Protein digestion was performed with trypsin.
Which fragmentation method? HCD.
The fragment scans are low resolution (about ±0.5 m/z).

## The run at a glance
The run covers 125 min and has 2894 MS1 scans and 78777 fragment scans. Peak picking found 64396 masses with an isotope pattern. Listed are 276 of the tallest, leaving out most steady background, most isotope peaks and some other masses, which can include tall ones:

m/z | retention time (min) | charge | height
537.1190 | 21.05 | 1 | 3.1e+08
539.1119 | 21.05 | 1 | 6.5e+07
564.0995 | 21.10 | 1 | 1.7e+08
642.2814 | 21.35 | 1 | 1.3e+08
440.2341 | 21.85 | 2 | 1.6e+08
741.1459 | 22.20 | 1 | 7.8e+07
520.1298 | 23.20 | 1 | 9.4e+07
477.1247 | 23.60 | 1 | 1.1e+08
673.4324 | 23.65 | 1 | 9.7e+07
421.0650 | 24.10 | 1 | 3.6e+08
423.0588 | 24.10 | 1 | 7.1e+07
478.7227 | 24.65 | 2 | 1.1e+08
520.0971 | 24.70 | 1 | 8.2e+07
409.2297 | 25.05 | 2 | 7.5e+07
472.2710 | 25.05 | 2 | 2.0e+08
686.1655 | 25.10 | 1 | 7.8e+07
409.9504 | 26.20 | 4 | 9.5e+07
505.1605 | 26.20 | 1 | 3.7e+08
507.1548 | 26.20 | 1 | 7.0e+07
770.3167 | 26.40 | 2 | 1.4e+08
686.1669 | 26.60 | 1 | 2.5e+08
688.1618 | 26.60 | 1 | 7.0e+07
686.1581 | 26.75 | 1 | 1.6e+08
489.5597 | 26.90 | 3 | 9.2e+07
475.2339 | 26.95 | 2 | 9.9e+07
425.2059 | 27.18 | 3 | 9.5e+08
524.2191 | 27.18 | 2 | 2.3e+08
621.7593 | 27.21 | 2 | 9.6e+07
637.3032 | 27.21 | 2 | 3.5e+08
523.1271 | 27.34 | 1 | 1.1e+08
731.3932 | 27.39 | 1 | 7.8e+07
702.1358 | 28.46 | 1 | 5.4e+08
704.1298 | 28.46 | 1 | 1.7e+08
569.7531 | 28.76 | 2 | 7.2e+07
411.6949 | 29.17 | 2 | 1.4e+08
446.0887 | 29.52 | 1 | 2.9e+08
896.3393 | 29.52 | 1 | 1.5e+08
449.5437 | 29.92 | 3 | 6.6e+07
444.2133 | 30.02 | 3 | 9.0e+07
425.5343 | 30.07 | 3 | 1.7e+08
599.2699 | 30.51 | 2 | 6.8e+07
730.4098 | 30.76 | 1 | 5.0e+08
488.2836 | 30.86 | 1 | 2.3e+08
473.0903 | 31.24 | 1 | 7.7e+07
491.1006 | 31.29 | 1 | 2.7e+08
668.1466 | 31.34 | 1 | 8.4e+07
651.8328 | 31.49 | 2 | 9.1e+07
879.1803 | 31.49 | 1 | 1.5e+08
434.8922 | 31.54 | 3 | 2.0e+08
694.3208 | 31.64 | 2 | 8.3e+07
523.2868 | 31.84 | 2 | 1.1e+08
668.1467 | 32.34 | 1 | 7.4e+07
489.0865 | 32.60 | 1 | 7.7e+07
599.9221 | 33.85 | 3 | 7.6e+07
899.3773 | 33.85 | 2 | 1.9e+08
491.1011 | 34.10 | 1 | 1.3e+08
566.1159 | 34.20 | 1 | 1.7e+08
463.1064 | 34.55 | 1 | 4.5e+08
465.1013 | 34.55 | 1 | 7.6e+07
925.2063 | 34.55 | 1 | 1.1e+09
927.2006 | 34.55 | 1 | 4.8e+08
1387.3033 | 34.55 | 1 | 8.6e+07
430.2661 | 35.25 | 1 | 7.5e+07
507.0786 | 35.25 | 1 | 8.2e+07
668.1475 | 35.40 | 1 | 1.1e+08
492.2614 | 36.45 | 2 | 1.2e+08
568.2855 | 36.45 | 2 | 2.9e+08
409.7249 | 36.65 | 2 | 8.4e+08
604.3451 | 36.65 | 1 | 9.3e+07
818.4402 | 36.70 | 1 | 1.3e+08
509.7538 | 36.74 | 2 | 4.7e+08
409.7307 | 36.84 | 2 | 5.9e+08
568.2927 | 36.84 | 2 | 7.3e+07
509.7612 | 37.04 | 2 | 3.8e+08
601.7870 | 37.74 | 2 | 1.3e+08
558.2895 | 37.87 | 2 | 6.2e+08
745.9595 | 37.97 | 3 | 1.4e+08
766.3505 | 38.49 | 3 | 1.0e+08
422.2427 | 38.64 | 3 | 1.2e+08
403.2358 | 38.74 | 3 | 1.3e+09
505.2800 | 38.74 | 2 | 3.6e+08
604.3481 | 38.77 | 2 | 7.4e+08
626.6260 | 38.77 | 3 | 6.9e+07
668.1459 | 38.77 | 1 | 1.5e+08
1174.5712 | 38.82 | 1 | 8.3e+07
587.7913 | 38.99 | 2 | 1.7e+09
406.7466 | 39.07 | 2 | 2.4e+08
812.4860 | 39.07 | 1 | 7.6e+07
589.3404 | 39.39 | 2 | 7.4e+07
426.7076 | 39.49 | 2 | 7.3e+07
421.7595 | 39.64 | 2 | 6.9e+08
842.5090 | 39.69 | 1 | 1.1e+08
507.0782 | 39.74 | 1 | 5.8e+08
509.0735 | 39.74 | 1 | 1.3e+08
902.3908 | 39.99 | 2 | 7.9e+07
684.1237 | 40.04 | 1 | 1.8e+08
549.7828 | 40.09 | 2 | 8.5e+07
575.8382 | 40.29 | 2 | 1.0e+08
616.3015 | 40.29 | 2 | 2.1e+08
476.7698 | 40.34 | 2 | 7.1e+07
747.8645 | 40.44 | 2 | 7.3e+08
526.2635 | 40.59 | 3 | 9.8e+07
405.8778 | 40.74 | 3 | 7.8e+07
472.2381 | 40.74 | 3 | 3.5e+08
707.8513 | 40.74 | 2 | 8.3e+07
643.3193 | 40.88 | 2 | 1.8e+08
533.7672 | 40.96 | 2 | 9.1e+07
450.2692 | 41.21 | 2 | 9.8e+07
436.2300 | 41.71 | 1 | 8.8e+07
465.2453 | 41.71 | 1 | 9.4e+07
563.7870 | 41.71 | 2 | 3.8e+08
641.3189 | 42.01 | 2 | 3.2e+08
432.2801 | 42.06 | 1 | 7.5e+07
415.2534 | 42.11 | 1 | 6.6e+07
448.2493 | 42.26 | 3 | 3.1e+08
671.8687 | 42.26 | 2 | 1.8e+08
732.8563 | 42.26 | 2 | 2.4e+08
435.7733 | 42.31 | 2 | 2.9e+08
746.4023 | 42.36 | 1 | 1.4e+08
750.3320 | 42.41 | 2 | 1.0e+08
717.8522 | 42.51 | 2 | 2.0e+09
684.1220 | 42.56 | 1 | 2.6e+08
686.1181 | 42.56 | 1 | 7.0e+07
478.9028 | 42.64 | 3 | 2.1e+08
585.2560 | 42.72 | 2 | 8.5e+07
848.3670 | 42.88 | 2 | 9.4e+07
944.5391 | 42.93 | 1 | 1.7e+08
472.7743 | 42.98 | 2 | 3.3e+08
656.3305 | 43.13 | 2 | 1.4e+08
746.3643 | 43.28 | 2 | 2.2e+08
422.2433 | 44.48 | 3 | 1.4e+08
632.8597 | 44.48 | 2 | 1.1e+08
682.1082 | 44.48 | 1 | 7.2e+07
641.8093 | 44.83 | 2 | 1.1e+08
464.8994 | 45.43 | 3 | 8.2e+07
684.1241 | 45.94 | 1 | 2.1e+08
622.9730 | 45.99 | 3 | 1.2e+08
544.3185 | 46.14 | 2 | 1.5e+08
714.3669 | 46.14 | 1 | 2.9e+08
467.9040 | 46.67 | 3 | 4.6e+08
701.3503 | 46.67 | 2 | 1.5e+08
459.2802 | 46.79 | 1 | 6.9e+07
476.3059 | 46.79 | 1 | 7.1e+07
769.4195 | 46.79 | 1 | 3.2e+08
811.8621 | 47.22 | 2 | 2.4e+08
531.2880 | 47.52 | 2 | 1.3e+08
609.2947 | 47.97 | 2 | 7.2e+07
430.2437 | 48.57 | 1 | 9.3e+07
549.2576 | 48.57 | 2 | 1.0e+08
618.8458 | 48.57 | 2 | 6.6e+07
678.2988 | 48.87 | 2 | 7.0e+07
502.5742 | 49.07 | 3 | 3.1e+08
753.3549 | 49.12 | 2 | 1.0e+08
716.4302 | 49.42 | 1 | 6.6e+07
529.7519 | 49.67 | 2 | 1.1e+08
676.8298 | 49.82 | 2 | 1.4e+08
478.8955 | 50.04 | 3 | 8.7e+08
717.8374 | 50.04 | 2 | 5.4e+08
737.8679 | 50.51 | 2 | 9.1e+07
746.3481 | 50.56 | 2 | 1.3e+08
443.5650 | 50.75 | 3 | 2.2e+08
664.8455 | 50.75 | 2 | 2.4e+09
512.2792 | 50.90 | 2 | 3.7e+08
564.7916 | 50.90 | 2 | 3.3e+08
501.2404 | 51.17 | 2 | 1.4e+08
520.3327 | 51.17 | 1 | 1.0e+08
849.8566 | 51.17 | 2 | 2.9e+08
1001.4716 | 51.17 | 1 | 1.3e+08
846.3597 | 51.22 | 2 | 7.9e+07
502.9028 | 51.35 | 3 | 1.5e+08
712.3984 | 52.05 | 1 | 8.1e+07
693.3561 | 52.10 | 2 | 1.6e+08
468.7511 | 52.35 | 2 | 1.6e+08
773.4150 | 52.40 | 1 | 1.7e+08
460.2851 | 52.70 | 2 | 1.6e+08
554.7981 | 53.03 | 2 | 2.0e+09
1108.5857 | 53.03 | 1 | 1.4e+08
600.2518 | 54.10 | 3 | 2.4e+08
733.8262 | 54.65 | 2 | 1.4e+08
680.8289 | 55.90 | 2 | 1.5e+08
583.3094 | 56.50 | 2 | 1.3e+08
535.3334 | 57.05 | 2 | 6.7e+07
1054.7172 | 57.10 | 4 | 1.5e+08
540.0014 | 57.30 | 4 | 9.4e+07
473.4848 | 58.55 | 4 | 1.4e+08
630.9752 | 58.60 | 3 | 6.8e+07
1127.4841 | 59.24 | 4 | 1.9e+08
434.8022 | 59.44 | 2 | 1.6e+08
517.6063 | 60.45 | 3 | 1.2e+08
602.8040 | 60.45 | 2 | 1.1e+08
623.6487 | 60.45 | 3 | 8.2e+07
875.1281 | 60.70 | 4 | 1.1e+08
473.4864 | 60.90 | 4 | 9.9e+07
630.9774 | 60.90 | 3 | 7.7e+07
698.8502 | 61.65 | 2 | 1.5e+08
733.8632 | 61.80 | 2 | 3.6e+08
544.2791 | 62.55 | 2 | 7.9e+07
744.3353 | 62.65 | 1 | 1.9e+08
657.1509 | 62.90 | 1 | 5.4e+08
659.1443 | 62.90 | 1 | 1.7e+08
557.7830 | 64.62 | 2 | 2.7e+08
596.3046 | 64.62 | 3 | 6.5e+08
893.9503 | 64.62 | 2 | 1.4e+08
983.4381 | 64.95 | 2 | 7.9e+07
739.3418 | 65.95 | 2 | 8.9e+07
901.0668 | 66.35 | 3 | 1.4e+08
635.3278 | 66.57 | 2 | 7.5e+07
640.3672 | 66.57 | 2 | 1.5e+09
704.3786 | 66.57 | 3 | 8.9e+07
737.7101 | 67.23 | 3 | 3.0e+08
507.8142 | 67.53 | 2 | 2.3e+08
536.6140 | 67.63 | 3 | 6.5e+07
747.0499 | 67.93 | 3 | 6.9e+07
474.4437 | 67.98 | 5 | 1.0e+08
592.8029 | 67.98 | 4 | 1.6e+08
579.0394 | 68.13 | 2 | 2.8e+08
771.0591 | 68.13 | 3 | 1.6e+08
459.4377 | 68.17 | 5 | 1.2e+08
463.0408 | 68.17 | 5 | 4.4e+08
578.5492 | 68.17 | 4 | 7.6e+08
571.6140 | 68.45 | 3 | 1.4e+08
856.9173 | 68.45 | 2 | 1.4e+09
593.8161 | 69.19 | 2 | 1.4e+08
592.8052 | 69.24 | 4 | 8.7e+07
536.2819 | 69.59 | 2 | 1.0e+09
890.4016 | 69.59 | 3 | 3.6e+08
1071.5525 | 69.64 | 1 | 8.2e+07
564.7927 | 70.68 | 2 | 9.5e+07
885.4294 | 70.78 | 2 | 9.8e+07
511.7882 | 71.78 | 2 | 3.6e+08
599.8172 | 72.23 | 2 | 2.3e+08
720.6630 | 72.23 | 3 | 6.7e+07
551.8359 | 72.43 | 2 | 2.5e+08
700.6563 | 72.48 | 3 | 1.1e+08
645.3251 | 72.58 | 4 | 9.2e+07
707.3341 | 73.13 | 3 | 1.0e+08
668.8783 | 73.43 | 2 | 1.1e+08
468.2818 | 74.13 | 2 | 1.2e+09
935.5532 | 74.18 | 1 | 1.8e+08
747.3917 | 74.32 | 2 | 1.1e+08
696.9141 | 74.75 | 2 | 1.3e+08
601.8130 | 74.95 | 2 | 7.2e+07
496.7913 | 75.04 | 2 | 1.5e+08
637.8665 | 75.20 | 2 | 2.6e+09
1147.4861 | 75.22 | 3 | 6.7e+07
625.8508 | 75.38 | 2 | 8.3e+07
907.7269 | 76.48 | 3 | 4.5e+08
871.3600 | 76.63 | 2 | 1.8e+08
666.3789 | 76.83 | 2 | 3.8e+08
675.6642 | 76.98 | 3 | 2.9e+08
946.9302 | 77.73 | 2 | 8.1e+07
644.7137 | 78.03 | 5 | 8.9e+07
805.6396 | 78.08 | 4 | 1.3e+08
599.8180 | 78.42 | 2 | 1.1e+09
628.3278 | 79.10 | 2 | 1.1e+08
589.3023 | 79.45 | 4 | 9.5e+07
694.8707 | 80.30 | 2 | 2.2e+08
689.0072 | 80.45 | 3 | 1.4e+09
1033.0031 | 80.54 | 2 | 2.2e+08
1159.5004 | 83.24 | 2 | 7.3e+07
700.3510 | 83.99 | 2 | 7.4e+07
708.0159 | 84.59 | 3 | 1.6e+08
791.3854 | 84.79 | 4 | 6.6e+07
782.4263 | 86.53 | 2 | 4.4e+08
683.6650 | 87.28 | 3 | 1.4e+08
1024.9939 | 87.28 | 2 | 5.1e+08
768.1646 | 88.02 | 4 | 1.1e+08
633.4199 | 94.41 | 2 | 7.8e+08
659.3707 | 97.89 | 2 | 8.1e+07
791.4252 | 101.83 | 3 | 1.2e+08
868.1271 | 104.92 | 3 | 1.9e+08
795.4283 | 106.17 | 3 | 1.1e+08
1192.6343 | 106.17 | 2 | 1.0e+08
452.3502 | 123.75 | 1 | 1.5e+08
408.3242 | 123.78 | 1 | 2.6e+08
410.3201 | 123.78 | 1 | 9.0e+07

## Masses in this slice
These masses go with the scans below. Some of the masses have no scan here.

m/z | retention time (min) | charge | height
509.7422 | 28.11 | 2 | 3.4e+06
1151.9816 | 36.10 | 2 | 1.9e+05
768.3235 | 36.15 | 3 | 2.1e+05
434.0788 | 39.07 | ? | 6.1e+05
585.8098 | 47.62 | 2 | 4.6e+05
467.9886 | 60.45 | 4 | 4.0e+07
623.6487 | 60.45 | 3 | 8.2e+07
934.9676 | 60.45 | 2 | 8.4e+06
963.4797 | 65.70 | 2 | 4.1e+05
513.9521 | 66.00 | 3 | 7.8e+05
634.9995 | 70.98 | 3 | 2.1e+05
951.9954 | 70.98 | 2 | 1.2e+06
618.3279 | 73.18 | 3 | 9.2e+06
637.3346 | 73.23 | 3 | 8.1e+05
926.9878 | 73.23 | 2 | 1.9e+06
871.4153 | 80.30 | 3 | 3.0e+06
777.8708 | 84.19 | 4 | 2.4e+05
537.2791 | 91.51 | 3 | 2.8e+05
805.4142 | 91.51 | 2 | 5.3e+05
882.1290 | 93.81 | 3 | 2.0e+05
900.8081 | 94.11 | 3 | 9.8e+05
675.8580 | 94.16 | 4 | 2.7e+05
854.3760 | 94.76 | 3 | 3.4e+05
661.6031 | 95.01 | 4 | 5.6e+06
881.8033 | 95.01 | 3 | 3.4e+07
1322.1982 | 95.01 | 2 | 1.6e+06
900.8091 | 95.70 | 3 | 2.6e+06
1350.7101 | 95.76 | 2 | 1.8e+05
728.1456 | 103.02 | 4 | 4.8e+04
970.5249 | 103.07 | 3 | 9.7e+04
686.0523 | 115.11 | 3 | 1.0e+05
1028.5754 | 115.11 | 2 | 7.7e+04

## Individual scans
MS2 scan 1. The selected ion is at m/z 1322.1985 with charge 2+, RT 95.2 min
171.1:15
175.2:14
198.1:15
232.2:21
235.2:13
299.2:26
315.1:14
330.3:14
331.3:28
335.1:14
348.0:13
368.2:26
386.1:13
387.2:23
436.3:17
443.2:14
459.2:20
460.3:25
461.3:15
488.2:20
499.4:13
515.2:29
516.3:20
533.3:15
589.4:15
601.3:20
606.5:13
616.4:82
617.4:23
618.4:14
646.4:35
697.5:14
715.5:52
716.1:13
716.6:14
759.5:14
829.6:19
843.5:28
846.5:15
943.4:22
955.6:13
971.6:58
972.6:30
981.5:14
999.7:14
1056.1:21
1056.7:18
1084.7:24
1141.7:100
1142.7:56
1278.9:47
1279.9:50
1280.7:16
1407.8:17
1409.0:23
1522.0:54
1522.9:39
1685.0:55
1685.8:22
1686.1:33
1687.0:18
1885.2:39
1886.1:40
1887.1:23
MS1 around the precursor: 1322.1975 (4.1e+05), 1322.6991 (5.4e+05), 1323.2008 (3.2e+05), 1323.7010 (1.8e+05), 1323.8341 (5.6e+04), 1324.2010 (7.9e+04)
Best match: GIQSFLLSIYNEHGIQQVGVEVGR (99%)
Peak annotations:
b2+	171.1
y1+	175.2
y2+	232.2
b3+	299.2
y3+	331.3
b4-H2O+	368.2
y4+	460.3
b5-H2O+	515.2
b5+	533.3
y6+	616.4
y6+ 13C	617.4
b6+	646.4
y7-H2O+	697.5
y7+	715.5
b7+	759.5
b8-NH3+	829.6
y8+	843.5
b8+	846.5
y9+	971.6
y9+ 13C	972.6
y18++	999.7
y19++	1056.1
y10+	1084.7
y11+	1141.7
y11+ 13C	1142.7
y12+	1278.9
y13+	1407.8
y14+	1522.0
y14+ 13C	1522.9
y15+	1685.0
y15+ 13C	1685.8
y17+	1885.2
y17+ 13C	1886.1

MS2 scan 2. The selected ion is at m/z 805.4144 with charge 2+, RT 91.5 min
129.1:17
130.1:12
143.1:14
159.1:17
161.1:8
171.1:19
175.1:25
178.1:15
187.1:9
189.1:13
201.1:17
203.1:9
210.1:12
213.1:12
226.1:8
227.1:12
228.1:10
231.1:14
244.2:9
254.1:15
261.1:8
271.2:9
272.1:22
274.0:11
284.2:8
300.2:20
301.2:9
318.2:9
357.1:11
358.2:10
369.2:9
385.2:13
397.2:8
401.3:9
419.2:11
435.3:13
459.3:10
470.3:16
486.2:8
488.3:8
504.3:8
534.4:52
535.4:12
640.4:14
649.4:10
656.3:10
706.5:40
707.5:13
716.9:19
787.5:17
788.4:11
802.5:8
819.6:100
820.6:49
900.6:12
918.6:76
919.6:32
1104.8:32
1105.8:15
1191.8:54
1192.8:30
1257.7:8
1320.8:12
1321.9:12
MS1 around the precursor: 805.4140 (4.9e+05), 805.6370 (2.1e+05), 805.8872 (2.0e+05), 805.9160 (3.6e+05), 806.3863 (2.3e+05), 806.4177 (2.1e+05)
Best match: TSTESWVLGDVFLR (99%)
Peak annotations:
imm(W)	159.1
a2+	161.1
b2-H2O+	171.1
y1+	175.1
b2+	189.1
y2-NH3+	271.2
b3-H2O+	272.1
b4-H2O+	401.3
b4+	419.2
y3+	435.3
b5-H2O+	488.3
y4+	534.4
y4+ 13C	535.4
y5+	649.4
y6+	706.5
y6+ 13C	707.5
y7+	819.6
y7+ 13C	820.6
y8+	918.6
y8+ 13C	919.6
y9+	1104.8
y9+ 13C	1105.8
y10+	1191.8
y10+ 13C	1192.8
y11+	1320.8
y11+ 13C	1321.9

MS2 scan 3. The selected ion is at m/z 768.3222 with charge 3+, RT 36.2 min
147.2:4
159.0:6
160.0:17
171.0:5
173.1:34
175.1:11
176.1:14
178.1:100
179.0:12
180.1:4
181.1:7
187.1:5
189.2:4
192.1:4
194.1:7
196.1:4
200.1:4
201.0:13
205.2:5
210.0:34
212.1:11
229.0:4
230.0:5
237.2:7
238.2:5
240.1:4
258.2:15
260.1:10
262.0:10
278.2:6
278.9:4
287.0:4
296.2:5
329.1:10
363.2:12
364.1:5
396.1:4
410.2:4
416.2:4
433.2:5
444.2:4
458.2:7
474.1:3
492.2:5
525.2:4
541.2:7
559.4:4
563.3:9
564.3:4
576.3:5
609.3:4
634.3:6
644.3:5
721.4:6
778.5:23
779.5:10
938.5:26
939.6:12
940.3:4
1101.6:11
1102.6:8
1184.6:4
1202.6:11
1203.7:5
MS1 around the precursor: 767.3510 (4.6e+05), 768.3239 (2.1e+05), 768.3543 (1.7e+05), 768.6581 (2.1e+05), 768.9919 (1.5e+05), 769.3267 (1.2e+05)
Best match: SIGASNNPC(cam)AETYC(cam)GSAAESEK (99%)
Peak annotations:
y1+	147.2
a2+	173.1
b3+	258.2
y3+	363.2
b5+	416.2
y4+	492.2
y5+	563.3
y5+ 13C	564.3
y6+	634.3
b7+	644.3
y7+	721.4
y8+	778.5
y8+ 13C	779.5
y9+	938.5
y9+ 13C	939.6
y10+ or b11+	1101.6
y11+ or b12+	1202.6

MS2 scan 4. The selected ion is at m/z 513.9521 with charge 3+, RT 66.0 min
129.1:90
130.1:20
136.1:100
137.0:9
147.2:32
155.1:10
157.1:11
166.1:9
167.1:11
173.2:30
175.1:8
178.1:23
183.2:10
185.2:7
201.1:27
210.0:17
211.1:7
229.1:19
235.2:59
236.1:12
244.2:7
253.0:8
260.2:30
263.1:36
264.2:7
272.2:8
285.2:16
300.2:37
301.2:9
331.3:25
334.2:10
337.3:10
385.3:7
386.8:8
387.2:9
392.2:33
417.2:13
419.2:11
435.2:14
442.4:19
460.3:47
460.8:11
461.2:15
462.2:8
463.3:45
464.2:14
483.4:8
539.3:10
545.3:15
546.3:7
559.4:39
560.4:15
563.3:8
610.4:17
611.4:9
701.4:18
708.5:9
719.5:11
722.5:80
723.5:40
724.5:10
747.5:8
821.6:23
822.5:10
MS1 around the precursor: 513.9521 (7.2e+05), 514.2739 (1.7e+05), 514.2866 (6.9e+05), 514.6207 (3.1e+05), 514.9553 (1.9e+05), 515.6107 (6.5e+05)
Best match: (cam)-VKDFATVYVEAIK (55%); or VK(cam)DFATVYVEAIK (15%); or VKD(cam)FATVYVEAIK (5%); or anything else (25%)
Same sequence; the site is what is uncertain.
Peak annotations for the first candidate:
a1+ or y1-H2O+	129.1
imm(Y)	136.1
y1+	147.2
b1+	157.1
y3++	166.1
y2+	260.2
b2+	285.2
y3+	331.3
y4-H2O+	442.4
y4+	460.3
y5+	559.4
y5+ 13C	560.4
b6-H2O+	701.4
b6+	719.5
y6+	722.5
y6+ 13C	723.5
y7+	821.6
y7+ 13C	822.5

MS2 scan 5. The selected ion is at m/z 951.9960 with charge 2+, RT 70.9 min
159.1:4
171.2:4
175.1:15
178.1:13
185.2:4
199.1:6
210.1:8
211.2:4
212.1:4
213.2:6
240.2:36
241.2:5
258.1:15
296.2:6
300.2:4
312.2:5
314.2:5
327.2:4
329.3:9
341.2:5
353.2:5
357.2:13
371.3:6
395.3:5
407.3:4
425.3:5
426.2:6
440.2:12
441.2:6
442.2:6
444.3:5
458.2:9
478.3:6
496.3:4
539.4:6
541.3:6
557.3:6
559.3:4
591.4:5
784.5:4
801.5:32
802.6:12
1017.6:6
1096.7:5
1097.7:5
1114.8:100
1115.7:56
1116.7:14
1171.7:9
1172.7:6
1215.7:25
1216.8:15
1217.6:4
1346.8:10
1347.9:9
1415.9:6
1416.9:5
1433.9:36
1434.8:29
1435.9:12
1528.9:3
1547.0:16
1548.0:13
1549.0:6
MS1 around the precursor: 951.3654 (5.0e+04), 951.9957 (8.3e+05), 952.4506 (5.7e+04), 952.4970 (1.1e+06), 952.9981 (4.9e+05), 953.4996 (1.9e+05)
Best match: GTVVLSMTPSEPIITSDR (99%)
Peak annotations:
b2+	159.1
y1+	175.1
b3-H2O+	240.2
b3+	258.1
a4+	329.3
b4+	357.2
y4+	478.3
b6-H2O+	539.4
b6+	557.3
y5+	591.4
y7-NH3+	784.5
y7+	801.5
y7+ 13C	802.6
y9+	1017.6
y10-H2O+	1096.7
y10+	1114.8
y10+ 13C	1115.7
a12+	1171.7
y11+	1215.7
y11+ 13C	1216.8
y12+	1346.8
y12+ 13C	1347.9
y13-H2O+	1415.9
y13+	1433.9
y13+ 13C	1434.8
y14-H2O+	1528.9
y14+	1547.0
y14+ 13C	1548.0

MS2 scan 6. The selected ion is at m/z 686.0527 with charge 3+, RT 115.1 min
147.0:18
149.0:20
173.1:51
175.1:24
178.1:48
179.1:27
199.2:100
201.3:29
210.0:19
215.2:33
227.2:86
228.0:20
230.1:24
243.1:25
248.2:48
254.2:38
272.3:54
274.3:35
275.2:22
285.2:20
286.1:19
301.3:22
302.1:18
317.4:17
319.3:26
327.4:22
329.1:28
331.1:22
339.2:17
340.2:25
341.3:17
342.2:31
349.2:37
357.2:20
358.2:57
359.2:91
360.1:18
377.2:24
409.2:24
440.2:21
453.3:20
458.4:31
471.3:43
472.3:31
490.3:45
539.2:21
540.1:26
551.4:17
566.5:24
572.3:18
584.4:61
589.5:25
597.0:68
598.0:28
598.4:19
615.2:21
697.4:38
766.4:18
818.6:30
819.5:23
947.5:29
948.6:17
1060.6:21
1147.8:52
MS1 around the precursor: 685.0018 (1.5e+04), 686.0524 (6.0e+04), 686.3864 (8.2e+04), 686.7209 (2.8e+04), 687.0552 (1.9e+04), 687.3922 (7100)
Best match: LLLLDELVSLENDVIETK (99%)
Peak annotations:
y1+	147.0
a2+	199.2
b2+	227.2
y2+	248.2
y3+	377.2
b4+	453.3
y4+	490.3
y5-NH3+	572.3
y5+	589.5
b6+	697.4
y7+	818.6
y8+	947.5
y8+ 13C	948.6
y9+	1060.6
y10+	1147.8

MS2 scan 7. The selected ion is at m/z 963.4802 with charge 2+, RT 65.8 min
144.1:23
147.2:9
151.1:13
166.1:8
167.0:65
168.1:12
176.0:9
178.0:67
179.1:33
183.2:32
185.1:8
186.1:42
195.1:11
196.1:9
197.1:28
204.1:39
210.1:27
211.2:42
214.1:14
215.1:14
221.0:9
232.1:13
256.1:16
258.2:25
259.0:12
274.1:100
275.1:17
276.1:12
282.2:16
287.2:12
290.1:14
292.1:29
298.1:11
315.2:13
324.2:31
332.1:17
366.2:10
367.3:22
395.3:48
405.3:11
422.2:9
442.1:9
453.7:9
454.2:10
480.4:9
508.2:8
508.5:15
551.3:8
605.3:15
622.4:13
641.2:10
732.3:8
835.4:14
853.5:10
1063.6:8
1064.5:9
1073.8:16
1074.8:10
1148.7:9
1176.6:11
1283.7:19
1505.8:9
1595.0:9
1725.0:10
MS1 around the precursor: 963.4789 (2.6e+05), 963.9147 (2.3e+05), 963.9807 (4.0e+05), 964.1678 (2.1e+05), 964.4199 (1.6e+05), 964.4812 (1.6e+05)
Best match: H(cam)HGSEFTPLLQAEFQK (40%); or (cam)-HHGSEFTPLLQAEFQK (30%); or HH(cam)GSEFTPLLQAEFQK (15%)
Same sequence; the site is what is uncertain.
Peak annotations for the first candidate:
y1+	147.2
a1+	167.0
y2-NH3+	258.2
b2+	332.1
y3-NH3+	405.3
y3+	422.2
y4+	551.3
b5+	605.3
y5+	622.4
y6-H2O+	732.3
b7-H2O+	835.4
b7+	853.5
b9+	1063.6
y9+	1073.8
y9+ 13C	1074.8
b10+	1176.6
y14+	1595.0

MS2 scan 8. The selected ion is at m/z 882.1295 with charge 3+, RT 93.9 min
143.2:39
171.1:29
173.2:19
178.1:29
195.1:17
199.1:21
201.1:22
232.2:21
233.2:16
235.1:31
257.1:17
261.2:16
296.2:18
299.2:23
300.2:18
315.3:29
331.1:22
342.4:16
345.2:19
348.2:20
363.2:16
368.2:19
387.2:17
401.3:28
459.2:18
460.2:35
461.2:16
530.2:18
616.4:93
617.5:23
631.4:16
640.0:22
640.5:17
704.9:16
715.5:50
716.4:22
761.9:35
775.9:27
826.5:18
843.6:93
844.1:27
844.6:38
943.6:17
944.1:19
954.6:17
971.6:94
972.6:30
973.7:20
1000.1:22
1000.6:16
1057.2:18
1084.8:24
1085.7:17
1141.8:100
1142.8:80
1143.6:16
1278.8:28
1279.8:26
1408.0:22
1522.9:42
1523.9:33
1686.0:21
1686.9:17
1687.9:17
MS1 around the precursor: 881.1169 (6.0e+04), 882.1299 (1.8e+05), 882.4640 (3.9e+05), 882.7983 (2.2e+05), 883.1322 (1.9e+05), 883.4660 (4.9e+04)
Relative to scan 1, the neutral mass is about 0.98 Da heavier. Recurring here: that scan's b2+, b3+, y2+, y3+, y4+, y6+, y7+ and y18++.
Best match: GIQSFLLSIYNEHGIQQ(deam)VGVEVGR (55%); or GIQSFLLSIYN(deam)EHGIQQVGVEVGR (30%); or GIQSFLLSIYNEHGIQ(deam)QVGVEVGR (10%)
Same sequence; the site is what is uncertain.
Peak annotations for the first candidate:
a2+	143.2
b2+	171.1
y2+	232.2
b3+	299.2
y3+	331.1
b4-H2O+	368.2
y4+	460.2
y6+	616.4
y6+ 13C	617.5
y12-H2O++	631.4
y12++	640.5
y13++ or y19+++	704.9
y7+	715.5
y7+ 13C	716.4
y14++	761.9
y8-H2O+	826.5
y15++	843.6
y17++	943.6
y9-H2O+	954.6
y18++	1000.1
y14+	1522.9
y14+ 13C	1523.9
y15+	1686.0
y15+ 13C	1686.9

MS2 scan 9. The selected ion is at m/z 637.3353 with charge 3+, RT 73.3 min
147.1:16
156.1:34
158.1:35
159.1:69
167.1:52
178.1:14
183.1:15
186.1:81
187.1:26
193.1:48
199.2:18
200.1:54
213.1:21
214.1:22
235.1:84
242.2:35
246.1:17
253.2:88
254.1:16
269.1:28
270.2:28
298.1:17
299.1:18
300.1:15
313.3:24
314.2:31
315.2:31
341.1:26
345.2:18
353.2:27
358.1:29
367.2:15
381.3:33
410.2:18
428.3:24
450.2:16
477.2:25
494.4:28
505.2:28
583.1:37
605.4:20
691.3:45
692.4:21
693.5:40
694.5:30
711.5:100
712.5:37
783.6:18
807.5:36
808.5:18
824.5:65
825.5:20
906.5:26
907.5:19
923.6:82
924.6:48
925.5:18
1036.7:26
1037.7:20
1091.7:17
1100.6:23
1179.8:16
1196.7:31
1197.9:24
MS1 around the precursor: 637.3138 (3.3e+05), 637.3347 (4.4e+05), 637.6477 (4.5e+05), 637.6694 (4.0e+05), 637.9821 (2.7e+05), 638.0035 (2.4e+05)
Best match: (cam)-AGAGLSSLC(cam)LVLSTRPHN (60%); or anything else (40%)
Peak annotations:
a2+	158.1
b2+	186.1
y2+	270.2
b4+	314.2
y3+	367.2
b10++	494.4
y6+	711.5
y6+ 13C	712.5
y7-NH3+	807.5
y7-NH3+ 13C	808.5
y7+	824.5
y7+ 13C	825.5
y8+	923.6
y8+ 13C	924.6
y9+	1036.7
y9+ 13C	1037.7
y10+	1196.7
y10+ 13C	1197.9

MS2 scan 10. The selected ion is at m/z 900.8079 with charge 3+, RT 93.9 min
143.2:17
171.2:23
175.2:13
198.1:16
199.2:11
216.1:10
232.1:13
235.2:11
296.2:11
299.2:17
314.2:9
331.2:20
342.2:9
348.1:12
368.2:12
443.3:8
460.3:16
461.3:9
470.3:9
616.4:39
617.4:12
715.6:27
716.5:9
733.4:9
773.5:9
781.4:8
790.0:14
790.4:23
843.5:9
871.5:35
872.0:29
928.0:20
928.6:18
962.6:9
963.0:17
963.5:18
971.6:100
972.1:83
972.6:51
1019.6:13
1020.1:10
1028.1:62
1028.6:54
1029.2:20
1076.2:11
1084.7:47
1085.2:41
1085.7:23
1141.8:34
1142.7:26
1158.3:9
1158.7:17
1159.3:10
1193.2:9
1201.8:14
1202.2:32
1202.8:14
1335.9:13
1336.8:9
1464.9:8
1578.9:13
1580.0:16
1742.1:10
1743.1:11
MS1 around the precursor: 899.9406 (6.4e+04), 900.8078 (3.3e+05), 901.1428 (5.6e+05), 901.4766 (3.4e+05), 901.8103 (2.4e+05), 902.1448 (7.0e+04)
Relative to scan 1, this peptide measures about 57.02 Da heavier. Recurring here: scan 1's y3+, y4+, y6+, y7+, y8+, y9+, y10+ and y11+. Shifted by that mass, divided by the ion's charge: that scan's y12+ to 1335.9, y13+ to 1464.9, y14+ to 1578.9, y15+ to 1742.1, y18++ to 1028.1.
Best match: GIQSFLLSIYNEH(cam)GIQQVGVEVGR (50%); or anything else (50%)
Peak annotations:
a2+	143.2
b2+	171.2
y1+	175.2
y2+	232.1
b3+	299.2
y3-NH3+	314.2
y3+	331.2
b4-H2O+	368.2
y4-NH3+	443.3
y4+	460.3
y6+	616.4
y6+ 13C	617.4
y7+	715.6
y7+ 13C	716.5
y14++	790.0
y8+	843.5
y15++	871.5
y16++	928.0
y17-H2O++	962.6
y9+	971.6
y18++	1028.1
y10+	1084.7
y11+	1141.8
y11+ 13C	1142.7
y20++	1158.3
y21++	1201.8
y12+	1335.9
y12+ 13C	1336.8
y13+	1464.9
y14+	1578.9
y14+ 13C	1580.0
y15+	1742.1
y15+ 13C	1743.1

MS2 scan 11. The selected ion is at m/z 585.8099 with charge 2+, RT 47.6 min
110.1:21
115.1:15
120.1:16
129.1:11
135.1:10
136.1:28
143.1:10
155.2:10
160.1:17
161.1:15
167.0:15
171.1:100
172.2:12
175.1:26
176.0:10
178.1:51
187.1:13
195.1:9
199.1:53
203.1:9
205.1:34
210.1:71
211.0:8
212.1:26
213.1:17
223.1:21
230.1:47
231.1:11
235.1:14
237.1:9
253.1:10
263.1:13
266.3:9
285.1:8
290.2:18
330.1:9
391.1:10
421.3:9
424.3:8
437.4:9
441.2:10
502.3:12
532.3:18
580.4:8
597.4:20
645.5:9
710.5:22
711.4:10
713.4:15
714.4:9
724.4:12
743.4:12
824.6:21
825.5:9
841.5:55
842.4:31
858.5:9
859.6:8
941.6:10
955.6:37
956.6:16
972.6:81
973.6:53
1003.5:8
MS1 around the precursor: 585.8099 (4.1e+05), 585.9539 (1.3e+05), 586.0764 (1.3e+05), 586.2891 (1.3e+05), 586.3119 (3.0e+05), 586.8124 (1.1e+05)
Best match: VVMMIRPNPN (99%)
Peak annotations:
y1-H2O+	115.1
a2+	171.1
b2+	199.1
y2-H2O+	212.1
y2+	230.1
b3+	330.1
y7++	421.3
y4-NH3+	424.3
y4+	441.2
y5-NH3+	580.4
y5+	597.4
y6+	710.5
y6+ 13C	711.4
b6-NH3+	713.4
b6-NH3+ 13C	714.4
y7+	841.5
y7+ 13C	842.4
b8+	941.6
y8+	972.6
y8+ 13C	973.6

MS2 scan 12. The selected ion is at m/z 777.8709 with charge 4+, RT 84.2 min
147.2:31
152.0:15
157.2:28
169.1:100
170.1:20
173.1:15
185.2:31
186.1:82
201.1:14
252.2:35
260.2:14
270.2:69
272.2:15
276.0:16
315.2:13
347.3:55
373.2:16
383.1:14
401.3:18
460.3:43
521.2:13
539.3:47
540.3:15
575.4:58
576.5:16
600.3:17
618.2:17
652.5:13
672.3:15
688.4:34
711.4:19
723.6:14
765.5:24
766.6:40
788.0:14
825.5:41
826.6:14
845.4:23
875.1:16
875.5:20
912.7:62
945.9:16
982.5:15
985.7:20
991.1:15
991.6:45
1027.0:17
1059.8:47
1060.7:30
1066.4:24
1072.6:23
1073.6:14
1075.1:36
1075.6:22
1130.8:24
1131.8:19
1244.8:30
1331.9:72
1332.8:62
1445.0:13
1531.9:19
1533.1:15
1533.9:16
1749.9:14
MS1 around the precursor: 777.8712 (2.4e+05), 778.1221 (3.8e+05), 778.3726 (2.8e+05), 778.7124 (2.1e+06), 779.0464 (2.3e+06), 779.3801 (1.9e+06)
Best match: (ac)-ASNQSSPSTEEQASSEIDDLFLSLQVQR (60%); or anything else (40%)
Peak annotations:
y2++	152.0
y1-H2O+	157.2
a2+	173.1
b2+	201.1
b3+	315.2
b6-NH3+	600.3
y15++	875.5
b18++	945.9
b20++	1059.8
b15+	1533.9
y15+	1749.9

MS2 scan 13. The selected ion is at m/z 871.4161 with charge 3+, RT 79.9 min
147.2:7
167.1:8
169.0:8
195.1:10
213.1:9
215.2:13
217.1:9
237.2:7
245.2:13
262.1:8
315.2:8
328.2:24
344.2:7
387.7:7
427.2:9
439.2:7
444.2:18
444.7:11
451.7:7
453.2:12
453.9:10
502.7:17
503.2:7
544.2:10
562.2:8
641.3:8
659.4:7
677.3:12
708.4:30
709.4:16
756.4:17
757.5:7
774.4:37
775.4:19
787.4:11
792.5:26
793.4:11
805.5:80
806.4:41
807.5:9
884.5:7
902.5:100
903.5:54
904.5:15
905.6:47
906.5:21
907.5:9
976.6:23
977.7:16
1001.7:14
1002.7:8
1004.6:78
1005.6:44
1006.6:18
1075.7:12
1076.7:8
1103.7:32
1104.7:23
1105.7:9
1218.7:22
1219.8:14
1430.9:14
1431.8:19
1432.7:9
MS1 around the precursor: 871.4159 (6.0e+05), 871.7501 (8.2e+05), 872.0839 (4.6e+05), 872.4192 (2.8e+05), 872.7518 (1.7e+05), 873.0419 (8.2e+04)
Best match: (cam)-RPC(cam)FSSLVVDETYVPPPFSDDK (60%); or anything else (40%)
Peak annotations:
y1+	147.2
y2-NH3+	245.2
y2+	262.1
y8++	451.7
b8++	503.2
y6+	708.4
y6+ 13C	709.4
b6-H2O+	774.4
y7-H2O+	787.4
b6+	792.5
b6+ 13C	793.4
y7+	805.5
y7+ 13C	806.4
y8-H2O+	884.5
y8+	902.5
y8+ 13C	903.5
b7+	905.6
b7+ 13C	906.5
a8+	976.6
y9+ or b17++	1001.7
b8+	1004.6
b8+ 13C	1005.6
b9+	1103.7
b9+ 13C	1104.7
b10+	1218.7
b10+ 13C	1219.8

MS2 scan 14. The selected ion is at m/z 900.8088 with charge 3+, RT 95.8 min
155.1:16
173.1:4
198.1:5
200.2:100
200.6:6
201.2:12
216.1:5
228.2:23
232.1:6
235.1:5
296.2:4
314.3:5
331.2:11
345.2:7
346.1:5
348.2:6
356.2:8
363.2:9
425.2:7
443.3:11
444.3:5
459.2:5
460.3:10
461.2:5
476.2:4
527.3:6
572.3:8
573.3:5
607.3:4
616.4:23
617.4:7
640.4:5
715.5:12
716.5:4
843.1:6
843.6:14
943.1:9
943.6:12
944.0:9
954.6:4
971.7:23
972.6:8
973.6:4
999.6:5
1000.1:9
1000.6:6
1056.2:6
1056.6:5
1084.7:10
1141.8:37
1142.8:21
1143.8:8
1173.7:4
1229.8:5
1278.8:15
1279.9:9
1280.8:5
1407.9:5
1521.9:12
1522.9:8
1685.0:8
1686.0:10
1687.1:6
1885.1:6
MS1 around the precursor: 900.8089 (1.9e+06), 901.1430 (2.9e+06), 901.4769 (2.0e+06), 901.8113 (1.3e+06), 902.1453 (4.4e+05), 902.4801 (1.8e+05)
Relative to scan 1, the neutral mass is about 57.02 Da heavier. Shared peaks include that scan's y10+, y11+, y12+, y13+, y14+, y15+, y17+ and y19++. Moved by the same mass: scan 1's b2+ to 228.2, b3+ to 356.2.
Best match: (cam)-GIQSFLLSIYNEHGIQQVGVEVGR (70%); or anything else (30%)
Peak annotations:
a2+	200.2
b2+	228.2
y2+	232.1
y3-NH3+	314.3
y3+	331.2
b3+	356.2
b4+	443.3
b4+ 13C	444.3
y4+	460.3
b5-H2O+	572.3
y6+	616.4
y6+ 13C	617.4
y7+	715.5
y7+ 13C	716.5
y15++	843.1
y8+	843.6
y17++	943.1
y9-NH3+	954.6
y9+	971.7
y9+ 13C	972.6
y19++	1056.2
y10+	1084.7
y11+	1141.8
y11+ 13C	1142.8
y12+	1278.8
y12+ 13C	1279.9
y13+	1407.9
y14+	1521.9
y14+ 13C	1522.9
y15+	1685.0
y15+ 13C	1686.0
y17+	1885.1

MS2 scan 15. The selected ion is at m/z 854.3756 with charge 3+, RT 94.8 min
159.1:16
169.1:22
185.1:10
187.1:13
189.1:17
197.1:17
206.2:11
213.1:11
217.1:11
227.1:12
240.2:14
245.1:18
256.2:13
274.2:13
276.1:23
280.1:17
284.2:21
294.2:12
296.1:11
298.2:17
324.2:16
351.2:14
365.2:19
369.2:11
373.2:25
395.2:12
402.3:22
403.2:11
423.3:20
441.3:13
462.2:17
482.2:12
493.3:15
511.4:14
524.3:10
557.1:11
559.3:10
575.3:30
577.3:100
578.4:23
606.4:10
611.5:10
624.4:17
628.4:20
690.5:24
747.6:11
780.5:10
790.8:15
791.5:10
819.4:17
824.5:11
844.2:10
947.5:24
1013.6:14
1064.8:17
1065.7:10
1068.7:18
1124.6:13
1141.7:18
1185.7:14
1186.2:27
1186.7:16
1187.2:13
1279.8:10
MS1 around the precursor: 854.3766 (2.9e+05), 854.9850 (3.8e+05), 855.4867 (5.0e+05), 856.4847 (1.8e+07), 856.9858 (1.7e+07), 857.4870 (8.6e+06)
Best match: IC(cam)DADPFQMENVQC(cam)YLPDAFK (99%)
Peak annotations:
b2-H2O+	256.2
b2+	274.2
y2+	294.2
y3+	365.2
b5+	575.3
y5+	577.3
y5+ 13C	578.4
y6+	690.5
b7+	819.4
b8+	947.5
y8+	1013.6
y9-NH3+	1124.6
y9+	1141.7

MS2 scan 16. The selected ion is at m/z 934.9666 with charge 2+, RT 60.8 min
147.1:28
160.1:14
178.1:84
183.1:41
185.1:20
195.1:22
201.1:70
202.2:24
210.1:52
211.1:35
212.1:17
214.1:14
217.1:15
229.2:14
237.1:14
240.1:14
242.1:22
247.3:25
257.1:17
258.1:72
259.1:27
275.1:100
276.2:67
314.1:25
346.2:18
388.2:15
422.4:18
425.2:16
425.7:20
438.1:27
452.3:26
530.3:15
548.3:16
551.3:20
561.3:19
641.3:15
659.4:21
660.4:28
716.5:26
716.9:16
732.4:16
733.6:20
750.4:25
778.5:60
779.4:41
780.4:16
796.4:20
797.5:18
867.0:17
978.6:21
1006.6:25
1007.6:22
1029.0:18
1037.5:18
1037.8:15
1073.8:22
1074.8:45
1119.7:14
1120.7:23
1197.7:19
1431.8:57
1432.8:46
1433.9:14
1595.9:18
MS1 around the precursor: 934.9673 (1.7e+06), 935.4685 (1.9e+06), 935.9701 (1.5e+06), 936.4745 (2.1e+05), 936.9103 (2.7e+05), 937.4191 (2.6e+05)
Best match: HHGSEFTPLLQAEFQK (99%)
Peak annotations:
y1+	147.1
a2+	247.3
b2-H2O+ or y2-H2O+	257.1
y2+ or b2+	275.1
b3-H2O+	314.1
y3+	422.4
b5-H2O+	530.3
b5+	548.3
y4+	551.3
y6-H2O+	732.4
y6+	750.4
b7+	796.4
b9+	1006.6
b10+	1119.7

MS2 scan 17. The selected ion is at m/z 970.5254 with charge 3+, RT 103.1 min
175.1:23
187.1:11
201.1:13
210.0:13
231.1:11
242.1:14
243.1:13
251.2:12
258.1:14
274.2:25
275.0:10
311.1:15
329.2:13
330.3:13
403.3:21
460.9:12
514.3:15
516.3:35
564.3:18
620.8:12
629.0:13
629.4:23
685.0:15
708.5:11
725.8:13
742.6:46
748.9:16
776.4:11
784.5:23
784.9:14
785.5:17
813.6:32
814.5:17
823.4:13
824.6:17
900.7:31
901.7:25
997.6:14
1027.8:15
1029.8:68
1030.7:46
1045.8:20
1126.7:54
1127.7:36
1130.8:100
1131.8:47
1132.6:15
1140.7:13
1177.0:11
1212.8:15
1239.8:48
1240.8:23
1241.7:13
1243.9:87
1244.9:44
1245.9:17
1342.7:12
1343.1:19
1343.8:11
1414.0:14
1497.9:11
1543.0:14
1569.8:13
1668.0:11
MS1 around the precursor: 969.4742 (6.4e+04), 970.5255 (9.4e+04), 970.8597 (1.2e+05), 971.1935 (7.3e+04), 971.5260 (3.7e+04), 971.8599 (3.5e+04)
Best match: VNGRPLADSSELQEAVLTESALLLEVR (99%)
Peak annotations:
y1+	175.1
y2+	274.2
y3+	403.3
y4+	516.3
y5+	629.4
b7+	708.5
y6+	742.6
b14++	748.9
b15++	784.5
y7+	813.6
y7+ 13C	814.5
b8+	823.4
y8+	900.7
b10+	997.6
y9+	1029.8
y9+ 13C	1030.7
b11+	1126.7
b11+ 13C	1127.7
y10+	1130.8
y10+ 13C	1131.8
b12+	1239.8
b12+ 13C	1240.8
y11+	1243.9
y11+ 13C	1244.9
y12+	1343.1
y13+	1414.0
y14+	1543.0

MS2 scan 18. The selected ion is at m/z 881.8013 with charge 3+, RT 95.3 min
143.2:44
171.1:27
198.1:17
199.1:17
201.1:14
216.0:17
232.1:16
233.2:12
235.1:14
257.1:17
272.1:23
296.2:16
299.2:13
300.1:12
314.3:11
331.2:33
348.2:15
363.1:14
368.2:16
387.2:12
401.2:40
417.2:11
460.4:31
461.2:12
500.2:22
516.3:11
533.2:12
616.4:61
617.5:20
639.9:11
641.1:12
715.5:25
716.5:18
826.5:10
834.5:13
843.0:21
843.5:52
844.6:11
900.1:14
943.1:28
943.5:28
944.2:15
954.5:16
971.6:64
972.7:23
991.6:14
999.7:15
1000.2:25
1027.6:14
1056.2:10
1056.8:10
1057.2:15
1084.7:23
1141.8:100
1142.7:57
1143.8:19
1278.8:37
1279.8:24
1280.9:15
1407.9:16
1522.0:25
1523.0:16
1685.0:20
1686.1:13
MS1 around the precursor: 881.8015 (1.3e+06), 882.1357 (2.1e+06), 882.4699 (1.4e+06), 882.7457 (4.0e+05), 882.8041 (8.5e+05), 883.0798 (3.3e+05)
The same neutral mass as scan 1, at another charge and at about the same time. The peaks in common include that scan's y10+, y11+, y12+, y13+, y14+, y15+, y18++ and y19++.
Best match: GIQSFLLSIYNEHGIQQVGVEVGR (99%)
Peak annotations:
a2+	143.2
b2+	171.1
y2+	232.1
b3+	299.2
y3-NH3+	314.3
y3+	331.2
b4-H2O+	368.2
y4+	460.4
b5-NH3+	516.3
b5+	533.2
y6+	616.4
y6+ 13C	617.5
y12++	639.9
y7+	715.5
y8-NH3+	826.5
y15++	843.0
y8+	843.5
y8+ 13C	844.6
y17++	943.1
y9+	971.6
y9+ 13C	972.7
y18++	999.7
y19++	1056.2
y10+	1084.7
y11+	1141.8
y11+ 13C	1142.7
y12+	1278.8
y12+ 13C	1279.8
y13+	1407.9
y14+	1522.0
y14+ 13C	1523.0
y15+	1685.0
y15+ 13C	1686.1

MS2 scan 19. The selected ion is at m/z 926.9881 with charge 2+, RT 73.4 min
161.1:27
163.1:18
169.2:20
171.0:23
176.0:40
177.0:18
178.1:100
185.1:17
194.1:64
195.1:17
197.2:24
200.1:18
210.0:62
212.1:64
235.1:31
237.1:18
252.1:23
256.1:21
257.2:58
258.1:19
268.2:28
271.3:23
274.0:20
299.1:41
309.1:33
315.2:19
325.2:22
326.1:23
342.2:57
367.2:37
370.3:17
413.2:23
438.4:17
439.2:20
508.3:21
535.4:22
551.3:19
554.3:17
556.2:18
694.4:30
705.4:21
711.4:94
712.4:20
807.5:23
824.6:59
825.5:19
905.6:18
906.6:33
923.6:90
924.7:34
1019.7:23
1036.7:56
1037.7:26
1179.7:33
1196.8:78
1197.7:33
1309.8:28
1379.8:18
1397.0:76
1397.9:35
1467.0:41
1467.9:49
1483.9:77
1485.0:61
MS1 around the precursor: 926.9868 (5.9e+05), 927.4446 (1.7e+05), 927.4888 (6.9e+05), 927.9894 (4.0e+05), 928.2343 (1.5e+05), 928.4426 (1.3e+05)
Best match: AGAGLSSLC(cam)LVLSTRPHN (99%)
Peak annotations:
b3+	200.1
b4+	257.2
y3+	367.2
b5+	370.3
y6-NH3+	694.4
y6+	711.4
y6+ 13C	712.4
y7-NH3+	807.5
y7+	824.6
y7+ 13C	825.5
y8-H2O+	905.6
y8-NH3+	906.6
y8+	923.6
y8+ 13C	924.7
y9-NH3+	1019.7
y9+	1036.7
y9+ 13C	1037.7
y10+	1196.8
y10+ 13C	1197.7
y11+	1309.8
y12-NH3+	1379.8
y12+	1397.0
y12+ 13C	1397.9
y13+	1483.9
y13+ 13C	1485.0

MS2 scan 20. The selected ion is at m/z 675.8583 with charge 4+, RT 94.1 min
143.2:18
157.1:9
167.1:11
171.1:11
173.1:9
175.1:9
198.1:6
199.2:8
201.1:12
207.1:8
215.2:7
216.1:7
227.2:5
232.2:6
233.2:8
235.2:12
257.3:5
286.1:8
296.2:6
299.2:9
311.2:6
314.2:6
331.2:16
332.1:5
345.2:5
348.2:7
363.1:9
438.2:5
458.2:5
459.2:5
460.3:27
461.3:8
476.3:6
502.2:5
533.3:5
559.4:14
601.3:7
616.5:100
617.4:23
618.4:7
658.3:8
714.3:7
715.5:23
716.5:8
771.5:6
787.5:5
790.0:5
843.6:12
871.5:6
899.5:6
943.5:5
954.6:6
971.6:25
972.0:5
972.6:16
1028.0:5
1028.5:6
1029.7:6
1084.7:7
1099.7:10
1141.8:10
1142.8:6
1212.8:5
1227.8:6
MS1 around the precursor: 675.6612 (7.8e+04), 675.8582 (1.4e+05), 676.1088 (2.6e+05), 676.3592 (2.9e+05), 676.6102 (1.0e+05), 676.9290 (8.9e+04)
Against scan 1, the neutral mass is about 57.02 Da heavier. Shared peaks include that scan's y2+, y3+, y4+, y6+, y7+, y8+, y9+ and y11+. Moved by the same mass, divided by the ion's charge: scan 1's y18++ to 1028.0.
Best match: GIQSFLLSIYNEH(cam)GIQQVGVEVGR (55%); or GIQSFLLSIYNE(cam)HGIQQVGVEVGR (15%); or anything else (30%)
Same sequence; the site is what is uncertain.
Peak annotations for the first candidate:
a2+	143.2
b2+	171.1
y1+	175.1
y2-NH3+	215.2
y2+	232.2
b3+	299.2
y3-NH3+	314.2
y3+	331.2
y4+	460.3
y4+ 13C	461.3
b5+	533.3
y5+	559.4
y6+	616.5
y6+ 13C	617.4
y7+	715.5
y7+ 13C	716.5
b13-H2O++	771.5
y14++	790.0
y8+	843.6
y15++	871.5
y9-NH3+	954.6
y9+	971.6
y18++	1028.0
y11+	1141.8
y11+ 13C	1142.8

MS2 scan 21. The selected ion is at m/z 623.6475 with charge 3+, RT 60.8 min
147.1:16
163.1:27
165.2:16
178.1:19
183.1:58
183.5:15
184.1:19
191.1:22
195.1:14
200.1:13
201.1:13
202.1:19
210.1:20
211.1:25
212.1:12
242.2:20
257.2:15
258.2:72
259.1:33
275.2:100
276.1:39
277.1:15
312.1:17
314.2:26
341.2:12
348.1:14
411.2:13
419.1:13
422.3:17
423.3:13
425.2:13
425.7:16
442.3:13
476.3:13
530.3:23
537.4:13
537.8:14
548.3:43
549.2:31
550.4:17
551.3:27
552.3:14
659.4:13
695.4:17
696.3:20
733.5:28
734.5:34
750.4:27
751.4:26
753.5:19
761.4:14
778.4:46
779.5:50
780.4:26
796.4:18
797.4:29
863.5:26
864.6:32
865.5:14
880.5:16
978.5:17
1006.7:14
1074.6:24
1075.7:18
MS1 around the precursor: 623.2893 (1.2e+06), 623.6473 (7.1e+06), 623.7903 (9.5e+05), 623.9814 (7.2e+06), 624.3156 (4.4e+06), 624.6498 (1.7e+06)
Same neutral mass as scan 16, at another charge and at about the same time. Shared peaks include scan 16's b5+, b7+, y1+, y3+, y4+ and y6+.
Best match: HHGSEFTPLLQAEFQK (99%)
Peak annotations:
y1+	147.1
b4++	210.1
b2-H2O+ or y2-H2O+	257.2
y2-NH3+ or b2-NH3+	258.2
y2+ or b2+	275.2
b3-H2O+	314.2
b4+	419.1
y3+	422.3
y9++	537.4
b5+	548.3
y4+	551.3
b6+	695.4
y6+	750.4
b7-H2O+	778.4
b7+	796.4
y7+	863.5

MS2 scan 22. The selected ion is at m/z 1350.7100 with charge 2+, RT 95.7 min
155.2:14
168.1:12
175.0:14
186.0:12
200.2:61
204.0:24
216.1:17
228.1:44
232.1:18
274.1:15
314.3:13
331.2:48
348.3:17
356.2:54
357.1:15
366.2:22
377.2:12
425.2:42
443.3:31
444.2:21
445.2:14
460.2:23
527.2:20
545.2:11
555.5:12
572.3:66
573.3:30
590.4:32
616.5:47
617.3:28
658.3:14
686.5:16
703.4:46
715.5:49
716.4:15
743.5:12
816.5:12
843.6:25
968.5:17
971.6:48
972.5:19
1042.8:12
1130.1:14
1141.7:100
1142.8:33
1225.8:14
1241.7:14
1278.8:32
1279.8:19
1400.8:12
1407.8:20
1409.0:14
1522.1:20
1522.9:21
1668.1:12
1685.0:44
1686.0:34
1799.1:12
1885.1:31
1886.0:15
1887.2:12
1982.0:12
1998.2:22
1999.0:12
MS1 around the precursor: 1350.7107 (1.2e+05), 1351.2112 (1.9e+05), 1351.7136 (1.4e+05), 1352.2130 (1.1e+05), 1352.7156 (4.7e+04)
Compared with scan 1, this peptide measures about 57.02 Da heavier. Recurring here: scan 1's y7+, y8+, y9+, y11+, y12+, y13+, y15+ and y17+. Shifted by that mass: that scan's b2+ to 228.1, b3+ to 356.2, b5+ to 590.4, b6+ to 703.4, b7+ to 816.5.
Best match: (cam)-GIQSFLLSIYNEHGIQQVGVEVGR (70%); or anything else (30%)
Peak annotations:
a2+	200.2
b2+	228.1
y2+	232.1
y3-NH3+	314.3
y3+	331.2
b3+	356.2
b3+ 13C	357.1
b4+	443.3
y4+	460.2
b5-H2O+	572.3
b5-H2O+ 13C	573.3
b5+	590.4
y6+	616.5
b6-NH3+	686.5
b6+	703.4
y7+	715.5
y7+ 13C	716.4
b7+	816.5
y8+	843.6
y9+	971.6
y9+ 13C	972.5
y11+	1141.7
y11+ 13C	1142.8
y12+	1278.8
y12+ 13C	1279.8
y13+	1407.8
y13+ 13C	1409.0
y15+	1685.0
y15+ 13C	1686.0
y17+	1885.1
y17+ 13C	1886.0
y18+	1998.2

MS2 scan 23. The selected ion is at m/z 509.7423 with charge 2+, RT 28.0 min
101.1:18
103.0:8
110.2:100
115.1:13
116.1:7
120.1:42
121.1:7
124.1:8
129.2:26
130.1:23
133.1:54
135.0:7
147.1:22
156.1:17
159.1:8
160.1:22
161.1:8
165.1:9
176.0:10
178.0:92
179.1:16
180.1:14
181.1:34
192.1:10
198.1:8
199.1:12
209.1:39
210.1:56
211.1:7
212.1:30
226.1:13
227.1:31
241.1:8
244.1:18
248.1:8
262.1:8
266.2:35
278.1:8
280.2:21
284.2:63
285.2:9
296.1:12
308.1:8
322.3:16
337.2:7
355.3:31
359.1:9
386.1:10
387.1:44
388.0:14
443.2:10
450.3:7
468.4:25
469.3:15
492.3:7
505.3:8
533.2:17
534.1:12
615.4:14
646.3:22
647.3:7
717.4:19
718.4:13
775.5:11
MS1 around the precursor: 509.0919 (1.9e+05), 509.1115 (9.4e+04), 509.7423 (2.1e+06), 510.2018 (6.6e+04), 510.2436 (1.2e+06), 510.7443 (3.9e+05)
Best match: QDC(cam)FLAHK (99%)
Peak annotations:
a1+	101.1
imm(H)	110.2
imm(F)	120.1
y1-H2O+	129.2
y1+	147.1
b2-H2O+	226.1
b2-NH3+	227.1
b2+	244.1
y2-H2O+	266.2
y2+	284.2
y5++	308.1
y3-H2O+	337.2
y3+	355.3
b3-H2O+	386.1
b3-NH3+	387.1
b3-NH3+ 13C	388.0
y4-H2O+	450.3
y4+	468.4
b4-H2O+	533.2
y5+	615.4
b5-H2O+	646.3
b6-H2O+	717.4
y6+	775.5

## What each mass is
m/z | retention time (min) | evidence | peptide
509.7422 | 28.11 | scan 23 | QDC(cam)FLAHK
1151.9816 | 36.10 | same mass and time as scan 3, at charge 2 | SIGASNNPC(cam)AETYC(cam)GSAAESEK
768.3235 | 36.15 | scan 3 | SIGASNNPC(cam)AETYC(cam)GSAAESEK
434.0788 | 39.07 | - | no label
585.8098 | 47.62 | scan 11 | VVMMIRPNPN
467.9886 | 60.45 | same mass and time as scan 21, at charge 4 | HHGSEFTPLLQAEFQK
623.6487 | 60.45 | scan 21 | HHGSEFTPLLQAEFQK
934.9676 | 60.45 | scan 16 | HHGSEFTPLLQAEFQK
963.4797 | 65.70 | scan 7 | H(cam)HGSEFTPLLQAEFQK (site uncertain)
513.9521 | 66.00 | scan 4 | (cam)-VKDFATVYVEAIK (uncertain)
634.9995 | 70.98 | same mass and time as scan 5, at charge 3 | GTVVLSMTPSEPIITSDR
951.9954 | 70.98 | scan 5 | GTVVLSMTPSEPIITSDR
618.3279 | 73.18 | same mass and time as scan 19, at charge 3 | AGAGLSSLC(cam)LVLSTRPHN
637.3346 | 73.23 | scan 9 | (cam)-AGAGLSSLC(cam)LVLSTRPHN (uncertain)
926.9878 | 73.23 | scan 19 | AGAGLSSLC(cam)LVLSTRPHN
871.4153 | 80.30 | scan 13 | (cam)-RPC(cam)FSSLVVDETYVPPPFSDDK (uncertain)
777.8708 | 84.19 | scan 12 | (ac)-ASNQSSPSTEEQASSEIDDLFLSLQVQR (uncertain)
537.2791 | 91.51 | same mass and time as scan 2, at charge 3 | TSTESWVLGDVFLR
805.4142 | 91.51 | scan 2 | TSTESWVLGDVFLR
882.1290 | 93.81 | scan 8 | GIQSFLLSIYNEHGIQQ(deam)VGVEVGR (site uncertain)
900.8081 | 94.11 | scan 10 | GIQSFLLSIYNEH(cam)GIQQVGVEVGR (uncertain)
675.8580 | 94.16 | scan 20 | GIQSFLLSIYNEH(cam)GIQQVGVEVGR (uncertain)
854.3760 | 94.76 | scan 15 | IC(cam)DADPFQMENVQC(cam)YLPDAFK
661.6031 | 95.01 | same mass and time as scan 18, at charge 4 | GIQSFLLSIYNEHGIQQVGVEVGR
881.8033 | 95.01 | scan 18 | GIQSFLLSIYNEHGIQQVGVEVGR
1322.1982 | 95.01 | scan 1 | GIQSFLLSIYNEHGIQQVGVEVGR
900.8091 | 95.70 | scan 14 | (cam)-GIQSFLLSIYNEHGIQQVGVEVGR (uncertain)
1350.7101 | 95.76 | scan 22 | (cam)-GIQSFLLSIYNEHGIQQVGVEVGR (uncertain)
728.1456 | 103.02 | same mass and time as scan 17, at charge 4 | VNGRPLADSSELQEAVLTESALLLEVR
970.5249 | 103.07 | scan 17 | VNGRPLADSSELQEAVLTESALLLEVR
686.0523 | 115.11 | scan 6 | LLLLDELVSLENDVIETK
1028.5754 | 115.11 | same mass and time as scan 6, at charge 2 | LLLLDELVSLENDVIETK